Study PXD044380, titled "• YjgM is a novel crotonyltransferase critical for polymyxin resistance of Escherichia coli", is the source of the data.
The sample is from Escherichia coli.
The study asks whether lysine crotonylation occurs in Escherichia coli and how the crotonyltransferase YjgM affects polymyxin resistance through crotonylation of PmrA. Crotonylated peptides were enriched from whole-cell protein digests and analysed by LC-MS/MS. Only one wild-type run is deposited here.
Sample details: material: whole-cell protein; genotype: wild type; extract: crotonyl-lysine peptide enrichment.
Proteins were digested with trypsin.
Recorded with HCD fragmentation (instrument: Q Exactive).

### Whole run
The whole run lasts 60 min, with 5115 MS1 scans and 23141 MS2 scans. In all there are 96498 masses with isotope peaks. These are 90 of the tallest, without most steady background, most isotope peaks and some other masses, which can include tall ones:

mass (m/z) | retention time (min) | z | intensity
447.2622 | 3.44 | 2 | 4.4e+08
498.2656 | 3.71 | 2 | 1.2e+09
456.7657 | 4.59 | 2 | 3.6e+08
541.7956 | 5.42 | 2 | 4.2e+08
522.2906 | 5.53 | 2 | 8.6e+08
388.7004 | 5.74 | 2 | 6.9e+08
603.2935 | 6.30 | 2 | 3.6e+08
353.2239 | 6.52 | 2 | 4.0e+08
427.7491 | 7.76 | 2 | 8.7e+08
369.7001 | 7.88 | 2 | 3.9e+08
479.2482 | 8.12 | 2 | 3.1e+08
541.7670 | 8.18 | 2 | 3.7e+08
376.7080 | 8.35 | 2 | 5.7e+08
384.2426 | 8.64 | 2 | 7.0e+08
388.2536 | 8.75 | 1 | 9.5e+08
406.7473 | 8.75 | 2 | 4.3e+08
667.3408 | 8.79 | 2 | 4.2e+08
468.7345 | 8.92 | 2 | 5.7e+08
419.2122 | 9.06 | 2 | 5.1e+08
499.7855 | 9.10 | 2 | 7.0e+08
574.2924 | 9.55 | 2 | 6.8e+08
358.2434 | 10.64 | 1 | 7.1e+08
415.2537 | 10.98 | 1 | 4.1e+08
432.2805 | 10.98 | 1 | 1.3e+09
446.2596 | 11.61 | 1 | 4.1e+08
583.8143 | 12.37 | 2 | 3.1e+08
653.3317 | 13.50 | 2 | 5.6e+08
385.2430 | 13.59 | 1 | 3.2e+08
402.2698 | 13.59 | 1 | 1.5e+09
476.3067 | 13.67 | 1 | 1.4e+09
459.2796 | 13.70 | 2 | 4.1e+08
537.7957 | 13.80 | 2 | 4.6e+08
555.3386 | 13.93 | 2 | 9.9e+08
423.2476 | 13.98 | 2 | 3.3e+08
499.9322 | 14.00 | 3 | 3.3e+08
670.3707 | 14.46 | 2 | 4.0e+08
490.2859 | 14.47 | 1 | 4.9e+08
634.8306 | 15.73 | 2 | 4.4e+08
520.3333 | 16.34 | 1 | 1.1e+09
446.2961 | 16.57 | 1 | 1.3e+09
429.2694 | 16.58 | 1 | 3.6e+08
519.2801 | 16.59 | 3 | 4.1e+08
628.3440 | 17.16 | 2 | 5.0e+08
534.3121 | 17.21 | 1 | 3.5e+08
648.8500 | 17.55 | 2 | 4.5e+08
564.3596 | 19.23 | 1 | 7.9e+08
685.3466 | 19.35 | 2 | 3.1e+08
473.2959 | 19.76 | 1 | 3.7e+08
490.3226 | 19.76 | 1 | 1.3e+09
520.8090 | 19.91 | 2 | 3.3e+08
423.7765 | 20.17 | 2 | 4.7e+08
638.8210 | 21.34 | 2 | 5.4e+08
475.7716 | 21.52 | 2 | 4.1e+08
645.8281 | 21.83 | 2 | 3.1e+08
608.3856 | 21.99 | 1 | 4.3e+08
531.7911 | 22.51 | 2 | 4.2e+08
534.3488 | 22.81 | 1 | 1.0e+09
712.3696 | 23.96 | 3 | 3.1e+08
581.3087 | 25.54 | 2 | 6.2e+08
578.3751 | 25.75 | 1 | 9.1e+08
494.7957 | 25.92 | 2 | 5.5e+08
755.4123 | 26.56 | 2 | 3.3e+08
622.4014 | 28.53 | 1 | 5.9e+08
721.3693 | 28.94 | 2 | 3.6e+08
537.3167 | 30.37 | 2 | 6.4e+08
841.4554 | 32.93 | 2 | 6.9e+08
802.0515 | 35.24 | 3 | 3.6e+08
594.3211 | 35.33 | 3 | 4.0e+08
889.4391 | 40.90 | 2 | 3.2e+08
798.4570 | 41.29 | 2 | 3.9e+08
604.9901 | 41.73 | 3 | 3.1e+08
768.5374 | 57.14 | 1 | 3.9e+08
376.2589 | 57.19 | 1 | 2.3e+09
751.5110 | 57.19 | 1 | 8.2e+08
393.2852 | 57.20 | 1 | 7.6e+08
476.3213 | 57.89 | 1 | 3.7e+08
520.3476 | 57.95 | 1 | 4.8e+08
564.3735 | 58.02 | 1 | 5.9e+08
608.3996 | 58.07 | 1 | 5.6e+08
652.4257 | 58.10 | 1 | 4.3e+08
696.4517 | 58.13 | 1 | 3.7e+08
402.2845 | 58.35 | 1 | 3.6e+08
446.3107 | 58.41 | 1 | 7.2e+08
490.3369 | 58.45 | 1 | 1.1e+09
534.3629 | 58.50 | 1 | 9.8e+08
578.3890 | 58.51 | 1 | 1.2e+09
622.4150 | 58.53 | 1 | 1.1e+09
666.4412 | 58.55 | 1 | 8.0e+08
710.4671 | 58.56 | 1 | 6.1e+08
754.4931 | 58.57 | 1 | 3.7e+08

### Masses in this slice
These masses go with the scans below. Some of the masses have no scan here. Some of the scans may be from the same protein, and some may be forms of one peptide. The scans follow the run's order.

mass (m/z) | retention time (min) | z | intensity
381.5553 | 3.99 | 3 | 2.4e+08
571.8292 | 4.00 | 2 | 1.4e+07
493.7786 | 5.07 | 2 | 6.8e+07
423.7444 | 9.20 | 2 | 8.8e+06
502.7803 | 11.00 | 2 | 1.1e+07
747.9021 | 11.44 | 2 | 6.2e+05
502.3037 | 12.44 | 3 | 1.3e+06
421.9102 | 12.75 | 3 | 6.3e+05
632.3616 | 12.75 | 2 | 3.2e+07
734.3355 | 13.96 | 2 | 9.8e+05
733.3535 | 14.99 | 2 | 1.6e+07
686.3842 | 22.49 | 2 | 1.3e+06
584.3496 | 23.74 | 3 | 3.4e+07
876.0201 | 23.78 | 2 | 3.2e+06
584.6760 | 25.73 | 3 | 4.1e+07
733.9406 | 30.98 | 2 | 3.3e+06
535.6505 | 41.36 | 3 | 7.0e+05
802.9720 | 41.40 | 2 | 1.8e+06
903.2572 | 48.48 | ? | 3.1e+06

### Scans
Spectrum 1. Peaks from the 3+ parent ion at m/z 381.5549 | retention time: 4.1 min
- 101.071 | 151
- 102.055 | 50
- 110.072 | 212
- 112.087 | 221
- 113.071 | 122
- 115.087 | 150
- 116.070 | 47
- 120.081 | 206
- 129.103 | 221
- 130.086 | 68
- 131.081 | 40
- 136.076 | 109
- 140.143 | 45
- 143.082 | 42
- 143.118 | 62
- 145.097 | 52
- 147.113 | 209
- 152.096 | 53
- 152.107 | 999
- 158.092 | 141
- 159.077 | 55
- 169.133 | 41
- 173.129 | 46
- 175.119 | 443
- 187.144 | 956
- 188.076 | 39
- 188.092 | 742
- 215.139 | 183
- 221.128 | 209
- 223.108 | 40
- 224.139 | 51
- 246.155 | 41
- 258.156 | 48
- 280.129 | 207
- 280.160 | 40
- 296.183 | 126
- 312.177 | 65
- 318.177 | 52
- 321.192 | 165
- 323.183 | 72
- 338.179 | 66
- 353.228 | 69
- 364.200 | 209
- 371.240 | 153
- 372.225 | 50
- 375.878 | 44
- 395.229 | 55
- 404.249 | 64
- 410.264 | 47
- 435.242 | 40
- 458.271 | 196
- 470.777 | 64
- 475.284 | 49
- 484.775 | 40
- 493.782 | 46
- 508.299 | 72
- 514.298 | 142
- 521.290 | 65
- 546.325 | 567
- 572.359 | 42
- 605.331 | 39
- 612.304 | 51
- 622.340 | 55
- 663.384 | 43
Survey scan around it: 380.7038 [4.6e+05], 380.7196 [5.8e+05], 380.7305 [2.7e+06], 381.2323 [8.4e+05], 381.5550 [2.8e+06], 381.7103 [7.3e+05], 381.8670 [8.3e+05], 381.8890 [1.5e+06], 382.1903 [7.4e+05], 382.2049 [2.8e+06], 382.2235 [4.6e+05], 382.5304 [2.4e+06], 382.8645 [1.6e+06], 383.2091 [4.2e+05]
Call: RRPQFSK[Crotonyl]R
Reliability: very high
Alternatives: none found
Protein: Small ribosomal subunit protein uS9 (rpsI, P0A7X5)
Fragment annotation: 175.119 -> y1, 112.087 -> imm R-NH3, 221.128 -> y3-NH3++, 120.081 -> imm F, 458.271 -> y3, 371.240 -> y2, 101.071 -> imm Q, 158.092 -> y1-NH3, 296.183 -> b2-NH3, 353.228 -> y2-H2O, 521.290 -> b4-NH3, 410.264 -> b3, 493.782 -> y7++, 375.878 -> precursor-NH3+++, 484.775 -> b7++, 605.331 -> y4

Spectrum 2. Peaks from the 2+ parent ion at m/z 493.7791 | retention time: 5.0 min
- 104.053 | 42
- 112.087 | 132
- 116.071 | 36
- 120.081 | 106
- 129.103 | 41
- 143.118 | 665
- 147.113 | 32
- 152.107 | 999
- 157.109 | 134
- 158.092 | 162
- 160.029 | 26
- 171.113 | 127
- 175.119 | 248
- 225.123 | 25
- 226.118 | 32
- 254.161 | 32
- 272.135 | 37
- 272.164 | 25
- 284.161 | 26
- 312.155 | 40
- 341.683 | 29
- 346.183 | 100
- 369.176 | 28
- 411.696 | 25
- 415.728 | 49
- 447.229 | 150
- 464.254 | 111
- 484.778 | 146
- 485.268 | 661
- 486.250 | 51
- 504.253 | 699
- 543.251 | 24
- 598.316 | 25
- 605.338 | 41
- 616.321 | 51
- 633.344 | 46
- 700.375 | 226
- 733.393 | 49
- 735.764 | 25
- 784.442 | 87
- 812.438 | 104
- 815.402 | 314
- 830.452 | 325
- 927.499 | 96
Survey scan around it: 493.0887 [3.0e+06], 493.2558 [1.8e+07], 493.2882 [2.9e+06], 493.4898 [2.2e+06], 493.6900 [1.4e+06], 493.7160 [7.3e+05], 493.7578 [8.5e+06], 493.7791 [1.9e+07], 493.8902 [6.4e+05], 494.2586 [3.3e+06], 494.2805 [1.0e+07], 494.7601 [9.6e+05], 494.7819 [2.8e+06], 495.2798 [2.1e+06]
Against scan 1, the neutral mass is about 156.10 Da lighter. Shared peaks include that scan's y1 and y4. Moved by the same mass, divided by the ion's charge: that scan's b3 to 254.161 (b2 here), y7++ to 415.728 (y6++ here).
Call: RPQFSK[Crotonyl]R
Reliability: very high
Alternatives: none found
Protein: Small ribosomal subunit protein uS9 (rpsI, P0A7X5)
Fragment annotation: 485.268 -> precursor-NH3++, 830.452 -> y6, 175.119 -> y1, 158.092 -> y1-NH3, 484.778 -> precursor-H2O++, 157.109 -> y1-H2O, 112.087 -> imm R-NH3, 120.081 -> imm F, 812.438 -> b6, 784.442 -> a6, 616.321 -> b5, 733.393 -> y5, 415.728 -> y6++, 605.338 -> y4, 254.161 -> b2, 598.316 -> b5-H2O

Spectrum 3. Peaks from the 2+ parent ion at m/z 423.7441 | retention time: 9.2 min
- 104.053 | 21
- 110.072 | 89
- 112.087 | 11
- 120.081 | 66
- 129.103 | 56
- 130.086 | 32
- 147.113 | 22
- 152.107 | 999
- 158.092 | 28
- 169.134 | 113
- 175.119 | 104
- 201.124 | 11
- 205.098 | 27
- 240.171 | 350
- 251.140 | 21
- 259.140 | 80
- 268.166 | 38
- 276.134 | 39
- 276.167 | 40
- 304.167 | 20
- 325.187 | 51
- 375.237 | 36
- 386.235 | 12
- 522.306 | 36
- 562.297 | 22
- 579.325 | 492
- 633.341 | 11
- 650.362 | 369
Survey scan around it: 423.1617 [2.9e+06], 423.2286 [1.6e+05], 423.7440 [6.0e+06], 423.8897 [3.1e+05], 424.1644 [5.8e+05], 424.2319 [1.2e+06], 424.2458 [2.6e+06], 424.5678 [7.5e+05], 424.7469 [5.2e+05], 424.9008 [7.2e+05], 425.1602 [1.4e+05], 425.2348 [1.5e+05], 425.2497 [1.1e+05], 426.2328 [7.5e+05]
Call: K[Crotonyl]AGFVTR
Reliability: very high
Alternatives: none found
Protein: Small ribosomal subunit protein uS9 (rpsI, P0A7X5)
Fragment annotation: 579.325 -> y5, 650.362 -> y6, 240.171 -> a2, 169.134 -> a1, 175.119 -> y1, 259.140 -> y2-NH3, 120.081 -> imm F, 325.187 -> b3, 276.167 -> y2, 276.134 -> AGF internal, 268.166 -> b2, 375.237 -> y3, 522.306 -> y4, 158.092 -> y1-NH3, 205.098 -> GF internal, 562.297 -> y5-NH3, 251.140 -> b2-NH3, 304.167 -> GFV internal, 201.124 -> VT internal, 633.341 -> y6-NH3, 112.087 -> imm R-NH3

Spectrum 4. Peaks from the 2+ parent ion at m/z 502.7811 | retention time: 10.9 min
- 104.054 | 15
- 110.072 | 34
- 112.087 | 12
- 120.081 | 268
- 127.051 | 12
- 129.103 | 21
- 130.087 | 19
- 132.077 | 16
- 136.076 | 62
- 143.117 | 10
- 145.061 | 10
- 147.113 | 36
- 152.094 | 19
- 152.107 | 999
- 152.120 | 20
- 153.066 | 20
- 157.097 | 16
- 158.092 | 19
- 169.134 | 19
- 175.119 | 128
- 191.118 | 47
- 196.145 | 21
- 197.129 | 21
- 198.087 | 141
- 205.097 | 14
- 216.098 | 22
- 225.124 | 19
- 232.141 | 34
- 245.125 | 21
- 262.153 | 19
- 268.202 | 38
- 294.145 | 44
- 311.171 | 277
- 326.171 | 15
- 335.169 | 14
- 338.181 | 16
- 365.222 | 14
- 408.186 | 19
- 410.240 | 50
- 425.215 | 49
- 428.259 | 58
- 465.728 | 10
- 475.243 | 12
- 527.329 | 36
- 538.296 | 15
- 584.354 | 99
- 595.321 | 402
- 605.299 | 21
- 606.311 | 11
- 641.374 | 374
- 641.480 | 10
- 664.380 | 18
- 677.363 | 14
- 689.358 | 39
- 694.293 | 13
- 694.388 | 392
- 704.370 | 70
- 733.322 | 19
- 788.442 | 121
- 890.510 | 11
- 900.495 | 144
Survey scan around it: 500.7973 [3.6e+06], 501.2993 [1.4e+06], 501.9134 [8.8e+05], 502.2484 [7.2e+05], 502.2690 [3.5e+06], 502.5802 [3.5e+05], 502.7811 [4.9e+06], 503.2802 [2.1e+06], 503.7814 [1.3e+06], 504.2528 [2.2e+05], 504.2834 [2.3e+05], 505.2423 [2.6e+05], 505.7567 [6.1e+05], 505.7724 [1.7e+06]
Call: NK[Crotonyl]PAHELK
Reliability: low
Alternatives: none found
Protein: Putative methyltransferase YfdM (yfdM, P76509), if the peptide is right
Fragment annotation: 694.388 -> y6, 311.171 -> b2, 294.145 -> b2-NH3, 147.113 -> y1, 110.072 -> imm H, 129.103 -> y1-H2O, 130.087 -> y1-NH3, 677.363 -> y6-NH3, 890.510 -> y7

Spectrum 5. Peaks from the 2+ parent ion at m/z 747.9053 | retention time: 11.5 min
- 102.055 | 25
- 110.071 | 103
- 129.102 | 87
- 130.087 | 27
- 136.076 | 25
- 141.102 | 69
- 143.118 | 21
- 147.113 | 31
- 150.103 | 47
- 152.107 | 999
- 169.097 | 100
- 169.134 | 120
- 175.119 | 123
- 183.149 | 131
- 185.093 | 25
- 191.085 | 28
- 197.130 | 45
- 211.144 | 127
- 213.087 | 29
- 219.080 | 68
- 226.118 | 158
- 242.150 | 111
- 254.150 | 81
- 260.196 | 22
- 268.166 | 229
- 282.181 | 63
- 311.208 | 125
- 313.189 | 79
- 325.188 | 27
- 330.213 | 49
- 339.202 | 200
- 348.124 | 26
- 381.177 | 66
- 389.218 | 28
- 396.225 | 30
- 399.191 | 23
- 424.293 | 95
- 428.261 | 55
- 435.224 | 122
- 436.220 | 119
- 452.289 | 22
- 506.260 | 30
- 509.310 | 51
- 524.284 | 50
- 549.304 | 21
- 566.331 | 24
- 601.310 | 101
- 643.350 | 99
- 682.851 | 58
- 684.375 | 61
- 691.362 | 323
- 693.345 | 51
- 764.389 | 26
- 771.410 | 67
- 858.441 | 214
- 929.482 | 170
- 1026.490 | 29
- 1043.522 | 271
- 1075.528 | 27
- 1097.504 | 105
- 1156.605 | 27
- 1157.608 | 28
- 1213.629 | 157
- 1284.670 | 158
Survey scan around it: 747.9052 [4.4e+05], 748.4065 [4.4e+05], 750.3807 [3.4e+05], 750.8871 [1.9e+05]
Call: LPAGLNASQSQGK[Crotonyl]R
Reliability: very high
Alternatives: none found
Protein: Ferric enterobactin-binding periplasmic protein FepB (fepB, P0AEL6)
Fragment annotation: 691.362 -> y13++, 1043.522 -> y9, 858.441 -> y7, 339.202 -> b4, 929.482 -> y8, 226.118 -> PAG internal, 1284.670 -> y12, 1213.629 -> y11, 183.149 -> a2, 211.144 -> b2, 311.208 -> a4, 175.119 -> y1, 242.150 -> AGL internal, 643.350 -> y5, 424.293 -> a5, 771.410 -> y6, 282.181 -> b3, 682.851 -> y13-NH3++, 428.261 -> y3, 524.284 -> PAGLNA internal, 1026.490 -> y9-NH3, 1157.608 -> y10 isotope, 1156.605 -> y10, 566.331 -> b6, 452.289 -> b5, 549.304 -> b6-NH3

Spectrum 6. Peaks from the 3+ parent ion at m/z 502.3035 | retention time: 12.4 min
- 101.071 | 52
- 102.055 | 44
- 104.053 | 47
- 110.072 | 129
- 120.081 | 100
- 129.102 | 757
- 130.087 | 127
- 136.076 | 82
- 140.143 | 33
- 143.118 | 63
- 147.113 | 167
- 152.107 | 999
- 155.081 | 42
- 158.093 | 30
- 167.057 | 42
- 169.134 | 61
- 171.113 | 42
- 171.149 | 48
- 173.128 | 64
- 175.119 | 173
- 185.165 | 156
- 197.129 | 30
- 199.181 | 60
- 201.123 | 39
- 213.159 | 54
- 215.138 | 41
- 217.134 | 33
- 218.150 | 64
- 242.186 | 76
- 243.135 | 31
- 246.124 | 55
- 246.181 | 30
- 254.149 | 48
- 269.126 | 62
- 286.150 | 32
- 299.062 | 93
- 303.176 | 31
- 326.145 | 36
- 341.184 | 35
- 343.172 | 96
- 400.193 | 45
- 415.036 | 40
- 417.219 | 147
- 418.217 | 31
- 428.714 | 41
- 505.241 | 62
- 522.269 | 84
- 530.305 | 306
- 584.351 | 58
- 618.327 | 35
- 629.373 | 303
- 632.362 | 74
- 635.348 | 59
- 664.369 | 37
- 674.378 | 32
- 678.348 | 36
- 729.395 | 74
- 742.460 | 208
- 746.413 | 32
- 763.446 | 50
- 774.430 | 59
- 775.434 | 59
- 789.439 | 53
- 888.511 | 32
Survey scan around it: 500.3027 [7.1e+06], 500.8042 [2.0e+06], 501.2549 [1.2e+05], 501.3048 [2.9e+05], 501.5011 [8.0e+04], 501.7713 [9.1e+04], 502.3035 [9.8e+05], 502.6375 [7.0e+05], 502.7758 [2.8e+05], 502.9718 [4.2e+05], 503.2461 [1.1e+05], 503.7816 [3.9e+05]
Call: IKPGNGK[Crotonyl]IVINQR
Reliability: high
Alternatives: none found
Protein: Small ribosomal subunit protein uS9 (rpsI, P0A7X5)
Fragment annotation: 530.305 -> y4, 629.373 -> y5, 742.460 -> y6, 175.119 -> y1, 417.219 -> y3, 522.269 -> PGNGK[Crotonyl] internal, 242.186 -> b2, 632.362 -> y11++, 269.126 -> PGN internal, 635.348 -> PGNGK[Crotonyl]I internal, 101.071 -> imm Q, 763.446 -> b7, 400.193 -> y3-NH3, 326.145 -> PGNG internal, 286.150 -> y2-NH3, 746.413 -> b7-NH3, 303.176 -> y2, 158.093 -> y1-NH3

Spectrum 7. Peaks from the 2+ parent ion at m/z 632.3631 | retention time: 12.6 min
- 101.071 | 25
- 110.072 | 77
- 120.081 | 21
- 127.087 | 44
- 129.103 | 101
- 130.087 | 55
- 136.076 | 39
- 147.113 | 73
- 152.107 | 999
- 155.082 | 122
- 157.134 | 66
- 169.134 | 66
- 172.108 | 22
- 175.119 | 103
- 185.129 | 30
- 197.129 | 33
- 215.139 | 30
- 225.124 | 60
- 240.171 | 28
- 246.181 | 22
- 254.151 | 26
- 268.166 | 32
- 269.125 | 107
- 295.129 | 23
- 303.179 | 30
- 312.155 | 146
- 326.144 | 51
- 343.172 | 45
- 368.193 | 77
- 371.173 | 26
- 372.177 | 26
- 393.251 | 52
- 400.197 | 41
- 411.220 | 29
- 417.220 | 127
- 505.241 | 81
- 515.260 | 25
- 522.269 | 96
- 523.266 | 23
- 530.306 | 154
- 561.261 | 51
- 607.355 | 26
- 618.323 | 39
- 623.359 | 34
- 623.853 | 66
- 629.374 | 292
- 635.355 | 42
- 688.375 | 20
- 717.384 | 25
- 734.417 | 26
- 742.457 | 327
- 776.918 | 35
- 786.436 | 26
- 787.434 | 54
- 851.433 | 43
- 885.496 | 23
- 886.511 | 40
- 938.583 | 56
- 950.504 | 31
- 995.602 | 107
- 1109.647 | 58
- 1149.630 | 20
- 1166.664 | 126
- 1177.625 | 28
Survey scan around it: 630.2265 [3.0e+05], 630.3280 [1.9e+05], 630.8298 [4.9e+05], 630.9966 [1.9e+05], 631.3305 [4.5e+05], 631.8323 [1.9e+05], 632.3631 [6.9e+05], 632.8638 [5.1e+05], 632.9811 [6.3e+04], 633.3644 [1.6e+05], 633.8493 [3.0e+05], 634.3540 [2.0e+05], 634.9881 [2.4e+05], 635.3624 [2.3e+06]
Compared with scan 6, this peptide measures about 241.18 Da lighter. Recurring here: scan 6's y1, y2, y3, y4, y5 and y6. Shifted by that mass: scan 6's b7 to 522.269 (b5 here).
Call: PGNGK[Crotonyl]IVINQR
Reliability: high
Alternatives: none found
Protein: Small ribosomal subunit protein uS9 (rpsI, P0A7X5)
Fragment annotation: 742.457 -> y6, 629.374 -> y5, 530.306 -> y4, 417.220 -> y3, 1166.664 -> y10, 155.082 -> b2, 269.125 -> b3, 995.602 -> y8, 175.119 -> y1, 522.269 -> b5, 505.241 -> b5-NH3, 368.193 -> NGK[Crotonyl] internal, 623.853 -> precursor-NH3++, 1109.647 -> y9, 938.583 -> y7, 326.144 -> b4, 127.087 -> a2, 635.355 -> b6, 400.197 -> y3-NH3, 618.323 -> b6-NH3, 623.359 -> precursor-H2O++, 303.179 -> y2, 734.417 -> b7, 607.355 -> a6, 254.151 -> GK[Crotonyl] internal, 101.071 -> imm Q, 1149.630 -> y10-NH3

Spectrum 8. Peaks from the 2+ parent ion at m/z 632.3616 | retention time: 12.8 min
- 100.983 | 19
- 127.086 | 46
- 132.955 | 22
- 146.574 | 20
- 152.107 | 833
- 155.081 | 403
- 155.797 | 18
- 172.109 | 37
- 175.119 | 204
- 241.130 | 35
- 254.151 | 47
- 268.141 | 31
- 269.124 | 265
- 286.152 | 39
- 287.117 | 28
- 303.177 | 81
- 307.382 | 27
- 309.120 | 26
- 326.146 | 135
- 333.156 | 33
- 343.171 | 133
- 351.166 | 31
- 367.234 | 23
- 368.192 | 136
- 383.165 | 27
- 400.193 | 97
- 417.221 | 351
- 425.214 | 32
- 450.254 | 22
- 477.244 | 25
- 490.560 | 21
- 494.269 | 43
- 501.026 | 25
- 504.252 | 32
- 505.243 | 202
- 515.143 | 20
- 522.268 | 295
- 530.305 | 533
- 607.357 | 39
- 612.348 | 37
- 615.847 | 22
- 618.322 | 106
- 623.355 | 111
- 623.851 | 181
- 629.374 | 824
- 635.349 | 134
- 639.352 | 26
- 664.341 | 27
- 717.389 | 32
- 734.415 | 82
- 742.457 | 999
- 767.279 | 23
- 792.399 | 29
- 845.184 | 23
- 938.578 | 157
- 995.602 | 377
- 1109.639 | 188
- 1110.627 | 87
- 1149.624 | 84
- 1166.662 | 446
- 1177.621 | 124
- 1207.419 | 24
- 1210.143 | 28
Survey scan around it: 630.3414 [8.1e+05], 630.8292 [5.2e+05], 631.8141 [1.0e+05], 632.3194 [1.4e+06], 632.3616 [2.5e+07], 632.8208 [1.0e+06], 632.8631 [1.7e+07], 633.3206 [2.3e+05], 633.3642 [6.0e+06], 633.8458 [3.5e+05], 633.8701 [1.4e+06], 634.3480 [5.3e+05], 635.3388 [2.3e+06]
Same precursor as scan 7 and at about the same time. The peaks in common include scan 7's y3, y4, y5, y6, y7, y8, y9 and y10.
Call: PGNGK[Crotonyl]IVINQR
Reliability: high
Alternatives: none found
Protein: Small ribosomal subunit protein uS9 (rpsI, P0A7X5)
Fragment annotation: 742.457 -> y6, 629.374 -> y5, 530.305 -> y4, 1166.662 -> y10, 155.081 -> b2, 995.602 -> y8, 417.221 -> y3, 522.268 -> b5, 269.124 -> b3, 175.119 -> y1, 505.243 -> b5-NH3, 1109.639 -> y9, 623.851 -> precursor-NH3++, 938.578 -> y7, 368.192 -> NGK[Crotonyl] internal, 326.146 -> b4, 635.349 -> b6, 623.355 -> precursor-H2O++, 618.322 -> b6-NH3, 400.193 -> y3-NH3, 734.415 -> b7, 303.177 -> y2, 254.151 -> GK[Crotonyl] internal, 127.086 -> a2, 494.269 -> a5, 286.152 -> y2-NH3, 607.357 -> a6, 612.348 -> y5-NH3, 241.130 -> a3, 425.214 -> GNGK[Crotonyl] internal, 504.252 -> b5-H2O, 717.389 -> b7-NH3, 309.120 -> b4-NH3, 367.234 -> GK[Crotonyl]I internal

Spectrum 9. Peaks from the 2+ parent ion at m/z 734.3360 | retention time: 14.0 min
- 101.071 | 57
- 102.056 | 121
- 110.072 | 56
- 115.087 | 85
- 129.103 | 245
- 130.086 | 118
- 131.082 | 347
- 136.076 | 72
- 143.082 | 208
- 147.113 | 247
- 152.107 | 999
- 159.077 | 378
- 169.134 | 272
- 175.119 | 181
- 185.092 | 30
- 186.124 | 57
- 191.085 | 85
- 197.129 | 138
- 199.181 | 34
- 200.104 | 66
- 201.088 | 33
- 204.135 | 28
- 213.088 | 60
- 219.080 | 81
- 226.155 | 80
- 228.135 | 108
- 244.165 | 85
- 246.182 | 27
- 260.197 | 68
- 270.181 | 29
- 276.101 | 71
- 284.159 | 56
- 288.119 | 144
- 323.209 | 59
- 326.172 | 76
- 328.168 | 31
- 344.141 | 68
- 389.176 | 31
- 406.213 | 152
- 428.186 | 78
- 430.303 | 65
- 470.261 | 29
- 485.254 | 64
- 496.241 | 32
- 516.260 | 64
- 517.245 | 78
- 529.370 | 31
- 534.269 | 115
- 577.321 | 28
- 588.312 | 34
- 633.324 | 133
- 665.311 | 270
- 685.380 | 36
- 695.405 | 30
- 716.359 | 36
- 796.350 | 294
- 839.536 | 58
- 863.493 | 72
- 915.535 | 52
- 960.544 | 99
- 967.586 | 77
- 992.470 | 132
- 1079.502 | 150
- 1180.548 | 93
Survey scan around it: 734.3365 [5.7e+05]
Call: SAETSK[Crotonyl]MMQC[Carbamidomethyl]VK
Reliability: very high
Alternatives: none found
Protein: Motility protein A (motA, P09348)
Fragment annotation: 159.077 -> b2, 131.082 -> a2, 796.350 -> y6, 665.311 -> y5, 147.113 -> y1, 129.103 -> y1-H2O, 406.213 -> y3, 1079.502 -> y8, 288.119 -> b3, 992.470 -> y7, 102.056 -> imm E, 130.086 -> y1-NH3, 534.269 -> y4, 1180.548 -> y9, 517.245 -> y4-NH3, 516.260 -> y4-H2O, 101.071 -> imm Q, 246.182 -> y2

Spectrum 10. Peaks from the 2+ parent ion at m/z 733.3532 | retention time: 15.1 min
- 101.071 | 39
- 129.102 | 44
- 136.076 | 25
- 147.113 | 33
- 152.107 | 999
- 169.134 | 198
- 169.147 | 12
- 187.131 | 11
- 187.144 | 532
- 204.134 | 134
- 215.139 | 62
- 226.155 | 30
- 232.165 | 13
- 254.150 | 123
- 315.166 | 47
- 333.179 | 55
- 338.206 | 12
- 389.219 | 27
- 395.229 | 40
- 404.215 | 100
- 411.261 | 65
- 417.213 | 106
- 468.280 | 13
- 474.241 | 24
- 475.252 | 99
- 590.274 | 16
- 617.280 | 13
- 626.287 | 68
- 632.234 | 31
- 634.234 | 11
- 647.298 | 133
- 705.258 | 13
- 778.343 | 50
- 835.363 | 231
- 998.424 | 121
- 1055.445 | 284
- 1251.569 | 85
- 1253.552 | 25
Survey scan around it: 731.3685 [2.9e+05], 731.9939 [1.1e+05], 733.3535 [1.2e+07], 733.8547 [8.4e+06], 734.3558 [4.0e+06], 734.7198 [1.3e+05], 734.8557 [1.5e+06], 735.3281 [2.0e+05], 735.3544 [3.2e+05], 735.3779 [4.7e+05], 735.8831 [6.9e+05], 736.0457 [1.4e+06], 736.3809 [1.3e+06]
Call: unidentified

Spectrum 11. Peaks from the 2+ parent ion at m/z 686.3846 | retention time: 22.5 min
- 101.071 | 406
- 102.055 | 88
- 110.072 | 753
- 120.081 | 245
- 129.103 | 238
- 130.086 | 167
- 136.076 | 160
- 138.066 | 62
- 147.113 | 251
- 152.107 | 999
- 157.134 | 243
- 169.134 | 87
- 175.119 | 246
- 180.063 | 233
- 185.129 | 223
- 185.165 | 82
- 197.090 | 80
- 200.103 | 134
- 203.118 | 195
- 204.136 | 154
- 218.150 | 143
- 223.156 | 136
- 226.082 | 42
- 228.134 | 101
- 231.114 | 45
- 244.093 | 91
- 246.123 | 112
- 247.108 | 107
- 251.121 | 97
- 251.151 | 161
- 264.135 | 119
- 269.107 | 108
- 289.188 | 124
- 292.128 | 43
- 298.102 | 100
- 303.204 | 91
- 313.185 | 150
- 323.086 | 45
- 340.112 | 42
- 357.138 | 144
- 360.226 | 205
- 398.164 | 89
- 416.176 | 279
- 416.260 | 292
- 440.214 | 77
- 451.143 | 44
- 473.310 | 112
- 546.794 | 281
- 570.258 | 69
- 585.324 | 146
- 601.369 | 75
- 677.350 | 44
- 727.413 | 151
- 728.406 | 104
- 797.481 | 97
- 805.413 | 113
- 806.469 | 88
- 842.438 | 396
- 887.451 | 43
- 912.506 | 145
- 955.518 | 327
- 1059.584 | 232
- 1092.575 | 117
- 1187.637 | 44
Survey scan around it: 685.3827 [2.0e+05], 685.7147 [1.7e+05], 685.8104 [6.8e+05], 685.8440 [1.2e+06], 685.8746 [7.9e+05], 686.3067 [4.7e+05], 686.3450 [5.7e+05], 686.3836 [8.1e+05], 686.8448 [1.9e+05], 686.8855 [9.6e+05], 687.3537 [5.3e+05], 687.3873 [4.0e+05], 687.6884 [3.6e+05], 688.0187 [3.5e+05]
Call: IAQFDK[Crotonyl]QLAAAK
Reliability: very high
Alternatives: none found
Protein: Ferric enterobactin-binding periplasmic protein FepB (fepB, P0AEL6)
Fragment annotation: 101.071 -> imm Q, 147.113 -> y1, 120.081 -> imm F, 157.134 -> a2, 129.103 -> y1-H2O, 1059.584 -> y9, 185.129 -> b2, 360.226 -> y4, 130.086 -> y1-NH3, 313.185 -> b3, 585.324 -> y10-H2O++, 912.506 -> y8, 218.150 -> y2, 289.188 -> y3, 473.310 -> y5, 797.481 -> y7, 440.214 -> DK[Crotonyl]Q internal, 601.369 -> y6, 1187.637 -> y10

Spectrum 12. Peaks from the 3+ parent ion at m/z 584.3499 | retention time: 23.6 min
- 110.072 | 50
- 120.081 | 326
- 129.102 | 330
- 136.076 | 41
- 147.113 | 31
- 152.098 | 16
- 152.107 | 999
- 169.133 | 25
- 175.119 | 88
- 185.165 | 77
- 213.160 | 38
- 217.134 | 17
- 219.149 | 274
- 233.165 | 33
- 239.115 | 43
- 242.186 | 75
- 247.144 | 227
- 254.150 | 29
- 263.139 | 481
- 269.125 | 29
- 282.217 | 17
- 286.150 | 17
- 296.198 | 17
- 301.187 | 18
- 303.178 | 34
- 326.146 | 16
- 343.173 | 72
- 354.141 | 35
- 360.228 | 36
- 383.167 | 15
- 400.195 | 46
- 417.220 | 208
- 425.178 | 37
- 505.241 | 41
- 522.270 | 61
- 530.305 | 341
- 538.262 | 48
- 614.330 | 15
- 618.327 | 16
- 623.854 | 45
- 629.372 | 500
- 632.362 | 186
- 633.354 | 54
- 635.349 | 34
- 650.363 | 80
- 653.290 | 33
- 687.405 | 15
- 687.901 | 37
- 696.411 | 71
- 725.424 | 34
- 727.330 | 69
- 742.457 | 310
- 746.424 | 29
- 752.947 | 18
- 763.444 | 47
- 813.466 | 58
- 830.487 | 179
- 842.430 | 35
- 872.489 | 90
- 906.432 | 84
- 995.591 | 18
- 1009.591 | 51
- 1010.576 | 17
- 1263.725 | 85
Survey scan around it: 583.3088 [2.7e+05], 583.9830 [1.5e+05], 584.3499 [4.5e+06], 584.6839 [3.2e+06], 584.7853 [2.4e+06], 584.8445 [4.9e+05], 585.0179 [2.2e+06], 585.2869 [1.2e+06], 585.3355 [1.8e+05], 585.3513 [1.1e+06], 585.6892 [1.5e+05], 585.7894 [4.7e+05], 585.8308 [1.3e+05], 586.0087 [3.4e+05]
Relative to scan 6, this peptide measures about 246.14 Da heavier. Shared peaks include scan 6's y1, y2, y3, y4, y5, y6 and y11++. Shifted by that mass: scan 6's b7 to 1009.591 (b9 here).
Call: VFIKPGNGK[Crotonyl]IVINQR
Reliability: very high
Alternatives: none found
Protein: Small ribosomal subunit protein uS9 (rpsI, P0A7X5)
Fragment annotation: 629.372 -> y5, 530.305 -> y4, 120.081 -> imm F, 742.457 -> y6, 219.149 -> a2, 247.144 -> b2, 417.220 -> y3, 632.362 -> y11++, 175.119 -> y1, 1263.725 -> y11, 185.165 -> IV-CO internal, 242.186 -> IK internal, 696.411 -> y12++, 522.270 -> PGNGK[Crotonyl] internal, 813.466 -> b8, 1009.591 -> b9, 400.195 -> y3-NH3, 623.854 -> y11-NH3++, 213.160 -> IV internal, 687.901 -> y12-NH3++, 360.228 -> b3, 635.349 -> PGNGK[Crotonyl]I internal, 303.178 -> y2, 725.424 -> y6-NH3, 269.125 -> PGN internal, 254.150 -> GK[Crotonyl] internal, 752.947 -> y13++, 995.591 -> y8, 286.150 -> y2-NH3, 326.146 -> PGNG internal

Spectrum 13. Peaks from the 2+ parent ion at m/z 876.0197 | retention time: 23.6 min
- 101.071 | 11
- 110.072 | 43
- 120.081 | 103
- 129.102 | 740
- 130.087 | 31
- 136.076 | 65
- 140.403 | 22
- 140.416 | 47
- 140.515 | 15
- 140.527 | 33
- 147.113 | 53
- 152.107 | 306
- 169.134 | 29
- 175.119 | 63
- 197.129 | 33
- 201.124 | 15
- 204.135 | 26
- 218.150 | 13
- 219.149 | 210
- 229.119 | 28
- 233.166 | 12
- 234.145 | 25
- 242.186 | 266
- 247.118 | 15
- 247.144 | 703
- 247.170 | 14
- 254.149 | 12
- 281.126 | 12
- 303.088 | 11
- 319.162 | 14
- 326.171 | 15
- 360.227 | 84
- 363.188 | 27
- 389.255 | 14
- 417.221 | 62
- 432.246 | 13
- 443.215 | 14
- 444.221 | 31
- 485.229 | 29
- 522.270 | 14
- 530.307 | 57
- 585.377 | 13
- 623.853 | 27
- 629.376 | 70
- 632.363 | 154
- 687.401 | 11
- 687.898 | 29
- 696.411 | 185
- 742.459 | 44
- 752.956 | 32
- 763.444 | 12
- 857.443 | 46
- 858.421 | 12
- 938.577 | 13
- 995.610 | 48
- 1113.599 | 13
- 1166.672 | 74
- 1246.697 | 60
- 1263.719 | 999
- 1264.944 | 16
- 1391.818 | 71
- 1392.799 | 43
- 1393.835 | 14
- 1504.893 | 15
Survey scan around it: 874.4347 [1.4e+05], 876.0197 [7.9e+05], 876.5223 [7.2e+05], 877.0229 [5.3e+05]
The same neutral mass as scan 12, in a different charge state and at about the same time. Shared peaks include that scan's y4, y5, y6, y8, y11, y11++, y12++ and y13++.
Call: VFIKPGNGK[Crotonyl]IVINQR
Reliability: very high
Alternatives: none found
Protein: Small ribosomal subunit protein uS9 (rpsI, P0A7X5)
Fragment annotation: 1263.719 -> y11, 247.144 -> b2, 242.186 -> IK internal, 219.149 -> a2, 696.411 -> y12++, 632.363 -> y11++, 120.081 -> imm F, 360.227 -> b3, 1166.672 -> y10, 1391.818 -> y12, 629.376 -> y5, 175.119 -> y1, 417.221 -> y3, 1246.697 -> y11-NH3, 530.307 -> y4, 995.610 -> y8, 742.459 -> y6, 752.956 -> y13++, 687.898 -> y12-NH3++, 623.853 -> y11-NH3++, 1504.893 -> y13, 389.255 -> FIK internal, 522.270 -> PGNGK[Crotonyl] internal, 585.377 -> b5, 938.577 -> y7, 254.149 -> GK[Crotonyl] internal, 101.071 -> imm Q

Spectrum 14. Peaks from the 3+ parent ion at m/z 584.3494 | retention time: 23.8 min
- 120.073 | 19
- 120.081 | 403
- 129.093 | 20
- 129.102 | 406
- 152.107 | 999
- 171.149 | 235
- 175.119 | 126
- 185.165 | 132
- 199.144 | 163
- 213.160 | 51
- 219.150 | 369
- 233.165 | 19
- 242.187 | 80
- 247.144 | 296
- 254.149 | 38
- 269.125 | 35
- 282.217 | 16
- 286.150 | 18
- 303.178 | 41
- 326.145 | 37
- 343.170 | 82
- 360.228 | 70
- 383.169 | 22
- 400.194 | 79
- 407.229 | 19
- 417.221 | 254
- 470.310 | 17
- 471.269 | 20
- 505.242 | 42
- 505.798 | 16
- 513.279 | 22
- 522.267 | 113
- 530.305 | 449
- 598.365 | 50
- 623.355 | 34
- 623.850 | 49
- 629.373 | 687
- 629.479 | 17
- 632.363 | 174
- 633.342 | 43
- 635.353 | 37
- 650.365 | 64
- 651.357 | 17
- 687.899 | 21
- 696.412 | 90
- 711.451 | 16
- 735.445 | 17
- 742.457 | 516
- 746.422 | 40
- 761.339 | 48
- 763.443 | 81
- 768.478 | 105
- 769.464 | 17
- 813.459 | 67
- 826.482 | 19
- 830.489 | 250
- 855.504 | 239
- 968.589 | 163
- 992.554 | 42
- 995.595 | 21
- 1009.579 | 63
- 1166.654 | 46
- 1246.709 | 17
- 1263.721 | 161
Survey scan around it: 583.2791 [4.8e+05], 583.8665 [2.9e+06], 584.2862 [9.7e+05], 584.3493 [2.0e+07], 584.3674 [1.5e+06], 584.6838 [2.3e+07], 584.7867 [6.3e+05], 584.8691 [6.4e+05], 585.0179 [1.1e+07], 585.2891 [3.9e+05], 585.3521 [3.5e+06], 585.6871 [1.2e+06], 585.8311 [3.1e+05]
Same precursor as scan 12 and at about the same time. Recurring here: that scan's y3, y4, y5, y6, y8, y11, y11++ and y12++.
Call: VFIKPGNGK[Crotonyl]IVINQR
Reliability: very high
Alternatives: none found
Protein: Small ribosomal subunit protein uS9 (rpsI, P0A7X5)
Fragment annotation: 629.373 -> y5, 742.457 -> y6, 530.305 -> y4, 120.081 -> imm F, 219.150 -> a2, 247.144 -> b2, 417.221 -> y3, 632.363 -> y11++, 1263.721 -> y11, 185.165 -> IV-CO internal, 175.119 -> y1, 522.267 -> PGNGK[Crotonyl] internal, 696.412 -> y12++, 242.187 -> IK internal, 400.194 -> y3-NH3, 360.228 -> b3, 813.459 -> b8, 1009.579 -> b9, 213.160 -> IV internal, 623.850 -> y11-NH3++, 1166.654 -> y10, 992.554 -> b9-NH3, 303.178 -> y2, 254.149 -> GK[Crotonyl] internal, 635.353 -> PGNGK[Crotonyl]I internal, 326.145 -> PGNG internal, 269.125 -> PGN internal, 513.279 -> y4-NH3, 995.595 -> y8, 687.899 -> y12-NH3++, 826.482 -> y14++, 286.150 -> y2-NH3, 470.310 -> b4-H2O

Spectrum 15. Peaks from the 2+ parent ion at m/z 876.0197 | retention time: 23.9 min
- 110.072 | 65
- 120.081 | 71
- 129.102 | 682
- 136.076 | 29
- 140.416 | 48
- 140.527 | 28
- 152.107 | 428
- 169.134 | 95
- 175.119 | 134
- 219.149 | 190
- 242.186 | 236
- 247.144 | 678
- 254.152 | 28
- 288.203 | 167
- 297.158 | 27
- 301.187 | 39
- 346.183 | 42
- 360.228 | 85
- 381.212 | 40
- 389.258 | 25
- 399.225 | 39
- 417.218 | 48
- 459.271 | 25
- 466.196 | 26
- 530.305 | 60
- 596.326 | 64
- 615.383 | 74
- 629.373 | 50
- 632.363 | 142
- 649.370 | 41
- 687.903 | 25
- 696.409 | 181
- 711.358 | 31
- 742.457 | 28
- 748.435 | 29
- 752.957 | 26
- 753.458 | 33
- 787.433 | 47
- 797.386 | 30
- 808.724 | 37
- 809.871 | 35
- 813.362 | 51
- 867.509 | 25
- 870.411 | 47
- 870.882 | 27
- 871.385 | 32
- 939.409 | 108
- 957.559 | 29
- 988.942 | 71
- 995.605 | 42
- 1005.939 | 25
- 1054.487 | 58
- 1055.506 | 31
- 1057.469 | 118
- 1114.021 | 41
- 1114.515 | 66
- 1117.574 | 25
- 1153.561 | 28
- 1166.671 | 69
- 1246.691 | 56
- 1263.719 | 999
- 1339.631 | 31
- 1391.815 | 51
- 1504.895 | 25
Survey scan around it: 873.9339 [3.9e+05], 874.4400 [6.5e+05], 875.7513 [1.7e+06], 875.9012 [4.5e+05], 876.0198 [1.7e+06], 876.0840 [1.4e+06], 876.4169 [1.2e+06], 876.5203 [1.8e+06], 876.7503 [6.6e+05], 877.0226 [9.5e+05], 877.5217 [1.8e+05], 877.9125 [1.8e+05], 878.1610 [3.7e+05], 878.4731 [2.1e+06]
The same precursor as scan 13 and at about the same time. Recurring here: scan 13's y8, y10, y11, y11++, y12, y12++, y13 and y13++.
Call: VFIKPGNGK[Crotonyl]IVINQR
Reliability: very high
Alternatives: none found
Protein: Small ribosomal subunit protein uS9 (rpsI, P0A7X5)
Fragment annotation: 1263.719 -> y11, 247.144 -> b2, 242.186 -> IK internal, 219.149 -> a2, 696.409 -> y12++, 632.363 -> y11++, 175.119 -> y1, 360.228 -> b3, 120.081 -> imm F, 1166.671 -> y10, 530.305 -> y4, 1246.691 -> y11-NH3, 1391.815 -> y12, 629.373 -> y5, 417.218 -> y3, 995.605 -> y8, 753.458 -> y13++ isotope, 742.457 -> y6, 254.152 -> GK[Crotonyl] internal, 752.957 -> y13++, 867.509 -> precursor-NH3++, 687.903 -> y12-NH3++, 1504.895 -> y13

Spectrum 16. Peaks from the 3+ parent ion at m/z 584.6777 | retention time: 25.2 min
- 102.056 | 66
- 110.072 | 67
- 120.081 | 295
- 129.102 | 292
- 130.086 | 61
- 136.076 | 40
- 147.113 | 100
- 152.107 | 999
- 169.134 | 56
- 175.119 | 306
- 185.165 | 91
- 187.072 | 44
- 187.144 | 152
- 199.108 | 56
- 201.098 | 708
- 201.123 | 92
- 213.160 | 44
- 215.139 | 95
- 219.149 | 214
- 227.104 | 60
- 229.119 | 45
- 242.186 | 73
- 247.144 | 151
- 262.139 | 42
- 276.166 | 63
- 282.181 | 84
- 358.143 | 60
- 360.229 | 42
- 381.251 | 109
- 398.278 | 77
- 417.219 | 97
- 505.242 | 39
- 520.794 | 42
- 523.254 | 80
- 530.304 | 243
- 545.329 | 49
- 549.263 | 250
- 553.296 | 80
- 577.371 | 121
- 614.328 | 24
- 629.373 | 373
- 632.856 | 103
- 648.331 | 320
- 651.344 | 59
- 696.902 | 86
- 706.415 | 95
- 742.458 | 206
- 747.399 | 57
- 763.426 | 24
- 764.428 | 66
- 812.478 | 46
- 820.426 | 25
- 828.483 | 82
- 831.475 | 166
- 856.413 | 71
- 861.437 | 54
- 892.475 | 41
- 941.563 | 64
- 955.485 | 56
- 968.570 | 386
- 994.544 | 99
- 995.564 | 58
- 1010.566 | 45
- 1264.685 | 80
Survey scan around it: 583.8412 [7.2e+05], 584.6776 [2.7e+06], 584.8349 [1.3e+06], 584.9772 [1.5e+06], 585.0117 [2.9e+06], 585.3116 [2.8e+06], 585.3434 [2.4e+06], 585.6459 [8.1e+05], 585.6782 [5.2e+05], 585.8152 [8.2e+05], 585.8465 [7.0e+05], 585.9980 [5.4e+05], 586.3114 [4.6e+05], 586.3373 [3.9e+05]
Call: VFIK[Crotonyl]PGN[Deamidated]GKIVINQR
Reliability: low
Alternatives: none found
Protein: Small ribosomal subunit protein uS9 (rpsI, P0A7X5), if the peptide is right
Fragment annotation: 629.373 -> y5, 175.119 -> y1, 120.081 -> imm F, 530.304 -> y4, 219.149 -> a2, 742.458 -> y6, 247.144 -> b2, 417.219 -> y3, 696.902 -> y12++, 398.278 -> GKIV internal, 1010.566 -> b9, 360.229 -> b3

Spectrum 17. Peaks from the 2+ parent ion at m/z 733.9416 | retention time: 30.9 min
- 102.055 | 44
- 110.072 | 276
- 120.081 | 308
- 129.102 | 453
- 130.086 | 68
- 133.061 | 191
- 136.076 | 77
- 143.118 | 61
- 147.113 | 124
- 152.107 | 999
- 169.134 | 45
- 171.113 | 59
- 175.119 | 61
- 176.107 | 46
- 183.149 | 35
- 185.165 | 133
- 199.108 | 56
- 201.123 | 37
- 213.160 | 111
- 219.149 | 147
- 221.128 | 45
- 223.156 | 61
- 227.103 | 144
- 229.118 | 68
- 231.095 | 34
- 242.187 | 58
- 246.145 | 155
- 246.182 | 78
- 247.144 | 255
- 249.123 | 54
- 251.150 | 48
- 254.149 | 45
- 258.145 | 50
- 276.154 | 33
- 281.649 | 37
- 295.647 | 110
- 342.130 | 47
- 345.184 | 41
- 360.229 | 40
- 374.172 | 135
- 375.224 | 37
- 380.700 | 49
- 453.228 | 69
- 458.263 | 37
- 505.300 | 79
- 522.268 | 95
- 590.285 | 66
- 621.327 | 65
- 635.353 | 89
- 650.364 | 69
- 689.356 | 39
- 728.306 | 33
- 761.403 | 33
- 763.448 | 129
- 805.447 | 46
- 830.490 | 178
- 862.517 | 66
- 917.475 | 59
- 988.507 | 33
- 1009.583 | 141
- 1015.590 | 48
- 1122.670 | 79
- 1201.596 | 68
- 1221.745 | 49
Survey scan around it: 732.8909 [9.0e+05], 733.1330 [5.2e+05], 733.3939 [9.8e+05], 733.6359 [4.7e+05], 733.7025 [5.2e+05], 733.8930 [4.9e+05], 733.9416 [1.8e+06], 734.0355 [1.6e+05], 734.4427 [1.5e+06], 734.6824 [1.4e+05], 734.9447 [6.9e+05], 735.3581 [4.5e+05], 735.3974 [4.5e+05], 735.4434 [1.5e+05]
Compared with scan 13, this peptide measures about 284.16 Da lighter. Recurring here: that scan's b2 and b3. Moved by the same mass: that scan's y3 to 133.061 (y1 here), y4 to 246.145 (y2 here).
Call: VFIKPGNGK[Crotonyl]IVIN
Reliability: high
Alternatives: none found
Protein: Small ribosomal subunit protein uS9 (rpsI, P0A7X5)
Fragment annotation: 120.081 -> imm F, 247.144 -> b2, 133.061 -> y1, 246.145 -> y2, 219.149 -> a2, 1009.583 -> b9, 522.268 -> PGNGK[Crotonyl] internal, 635.353 -> PGNGK[Crotonyl]I internal, 505.300 -> b9++, 1122.670 -> b10, 229.118 -> y2-NH3, 1221.745 -> b11, 360.229 -> b3

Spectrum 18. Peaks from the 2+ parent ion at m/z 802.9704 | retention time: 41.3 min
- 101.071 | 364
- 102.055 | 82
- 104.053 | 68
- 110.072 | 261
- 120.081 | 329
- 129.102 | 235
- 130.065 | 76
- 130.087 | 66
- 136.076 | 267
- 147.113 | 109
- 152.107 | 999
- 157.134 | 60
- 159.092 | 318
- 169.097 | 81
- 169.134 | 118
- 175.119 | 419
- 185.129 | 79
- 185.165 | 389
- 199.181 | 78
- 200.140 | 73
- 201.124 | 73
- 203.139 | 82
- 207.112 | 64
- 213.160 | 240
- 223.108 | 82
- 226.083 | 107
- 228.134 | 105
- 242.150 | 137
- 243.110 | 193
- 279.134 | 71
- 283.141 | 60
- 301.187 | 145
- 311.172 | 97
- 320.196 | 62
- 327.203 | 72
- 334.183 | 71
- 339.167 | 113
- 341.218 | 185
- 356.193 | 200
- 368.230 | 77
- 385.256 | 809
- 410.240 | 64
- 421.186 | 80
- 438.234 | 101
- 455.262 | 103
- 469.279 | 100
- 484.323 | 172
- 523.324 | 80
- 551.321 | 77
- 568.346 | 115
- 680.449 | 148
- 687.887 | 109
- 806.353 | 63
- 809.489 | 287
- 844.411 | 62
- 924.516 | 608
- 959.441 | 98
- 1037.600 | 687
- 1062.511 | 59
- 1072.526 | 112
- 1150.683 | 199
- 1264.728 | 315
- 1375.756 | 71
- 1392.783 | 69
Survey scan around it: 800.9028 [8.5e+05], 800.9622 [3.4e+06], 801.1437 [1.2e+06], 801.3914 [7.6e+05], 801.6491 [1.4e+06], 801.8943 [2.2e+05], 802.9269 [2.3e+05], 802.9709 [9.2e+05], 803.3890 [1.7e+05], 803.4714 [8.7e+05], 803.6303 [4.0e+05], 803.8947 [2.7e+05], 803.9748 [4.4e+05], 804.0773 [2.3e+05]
Call: VLQNLLDEK[Crotonyl]VPIR
Reliability: very high
Alternatives: none found
Protein: Flagellar biosynthesis protein FlhA (flhA, P76298)
Fragment annotation: 385.256 -> y3, 1037.600 -> y8, 924.516 -> y7, 175.119 -> y1, 185.165 -> a2, 101.071 -> imm Q, 1264.728 -> y10, 809.489 -> y6, 213.160 -> b2, 356.193 -> LQN internal, 1150.683 -> y9, 243.110 -> QN internal, 341.218 -> b3, 484.323 -> y4, 680.449 -> y5, 242.150 -> LQ internal, 568.346 -> b5, 687.887 -> y11-H2O++, 228.134 -> NL internal, 455.262 -> b4, 438.234 -> b4-NH3, 469.279 -> LQNL internal, 102.055 -> imm E, 368.230 -> y3-NH3, 551.321 -> b5-NH3, 200.140 -> NL-CO internal, 1375.756 -> y11-NH3, 1392.783 -> y11

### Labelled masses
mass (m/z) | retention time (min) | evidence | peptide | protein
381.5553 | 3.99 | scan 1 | RRPQFSK[Crotonyl]R | rpsI
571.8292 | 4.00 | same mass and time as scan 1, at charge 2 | RRPQFSK[Crotonyl]R | rpsI
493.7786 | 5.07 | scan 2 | RPQFSK[Crotonyl]R | rpsI
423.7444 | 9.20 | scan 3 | K[Crotonyl]AGFVTR | rpsI
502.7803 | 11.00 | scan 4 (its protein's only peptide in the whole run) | NK[Crotonyl]PAHELK (only a guess) | yfdM, if the peptide is right (rests on one peptide)
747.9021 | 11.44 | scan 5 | LPAGLNASQSQGK[Crotonyl]R | fepB
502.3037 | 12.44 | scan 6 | IKPGNGK[Crotonyl]IVINQR | rpsI
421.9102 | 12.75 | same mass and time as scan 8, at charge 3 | PGNGK[Crotonyl]IVINQR | rpsI
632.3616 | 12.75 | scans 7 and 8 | PGNGK[Crotonyl]IVINQR | rpsI
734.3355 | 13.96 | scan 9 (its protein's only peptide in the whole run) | SAETSK[Crotonyl]MMQC[Carbamidomethyl]VK | motA (rests on one peptide)
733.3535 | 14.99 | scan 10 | no label | -
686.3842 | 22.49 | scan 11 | IAQFDK[Crotonyl]QLAAAK | fepB
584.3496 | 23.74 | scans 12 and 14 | VFIKPGNGK[Crotonyl]IVINQR | rpsI
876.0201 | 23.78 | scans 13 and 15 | VFIKPGNGK[Crotonyl]IVINQR | rpsI
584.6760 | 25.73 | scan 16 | VFIK[Crotonyl]PGN[Deamidated]GKIVINQR (only a guess) | rpsI, if the peptide is right
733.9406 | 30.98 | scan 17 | VFIKPGNGK[Crotonyl]IVIN | rpsI
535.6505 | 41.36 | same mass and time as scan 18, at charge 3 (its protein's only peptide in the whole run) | VLQNLLDEK[Crotonyl]VPIR | flhA (rests on one peptide)
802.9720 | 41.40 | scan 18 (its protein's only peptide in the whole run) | VLQNLLDEK[Crotonyl]VPIR | flhA (rests on one peptide)
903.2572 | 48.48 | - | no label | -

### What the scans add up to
- Scans 1, 2, 3, 6, 7, 8, 12, 13, 14, 15 and 17: 7 peptides of Small ribosomal subunit protein uS9 (rpsI, P0A7X5). These scans cover residues 19-33, 100-106 and 123-130 of its 130 residues. Scan 16 may belong here too.
- Scans 5 and 11: 2 peptides of Ferric enterobactin-binding periplasmic protein FepB (fepB, P0AEL6). These scans cover residues 173-184 and 229-242 of its 318 residues.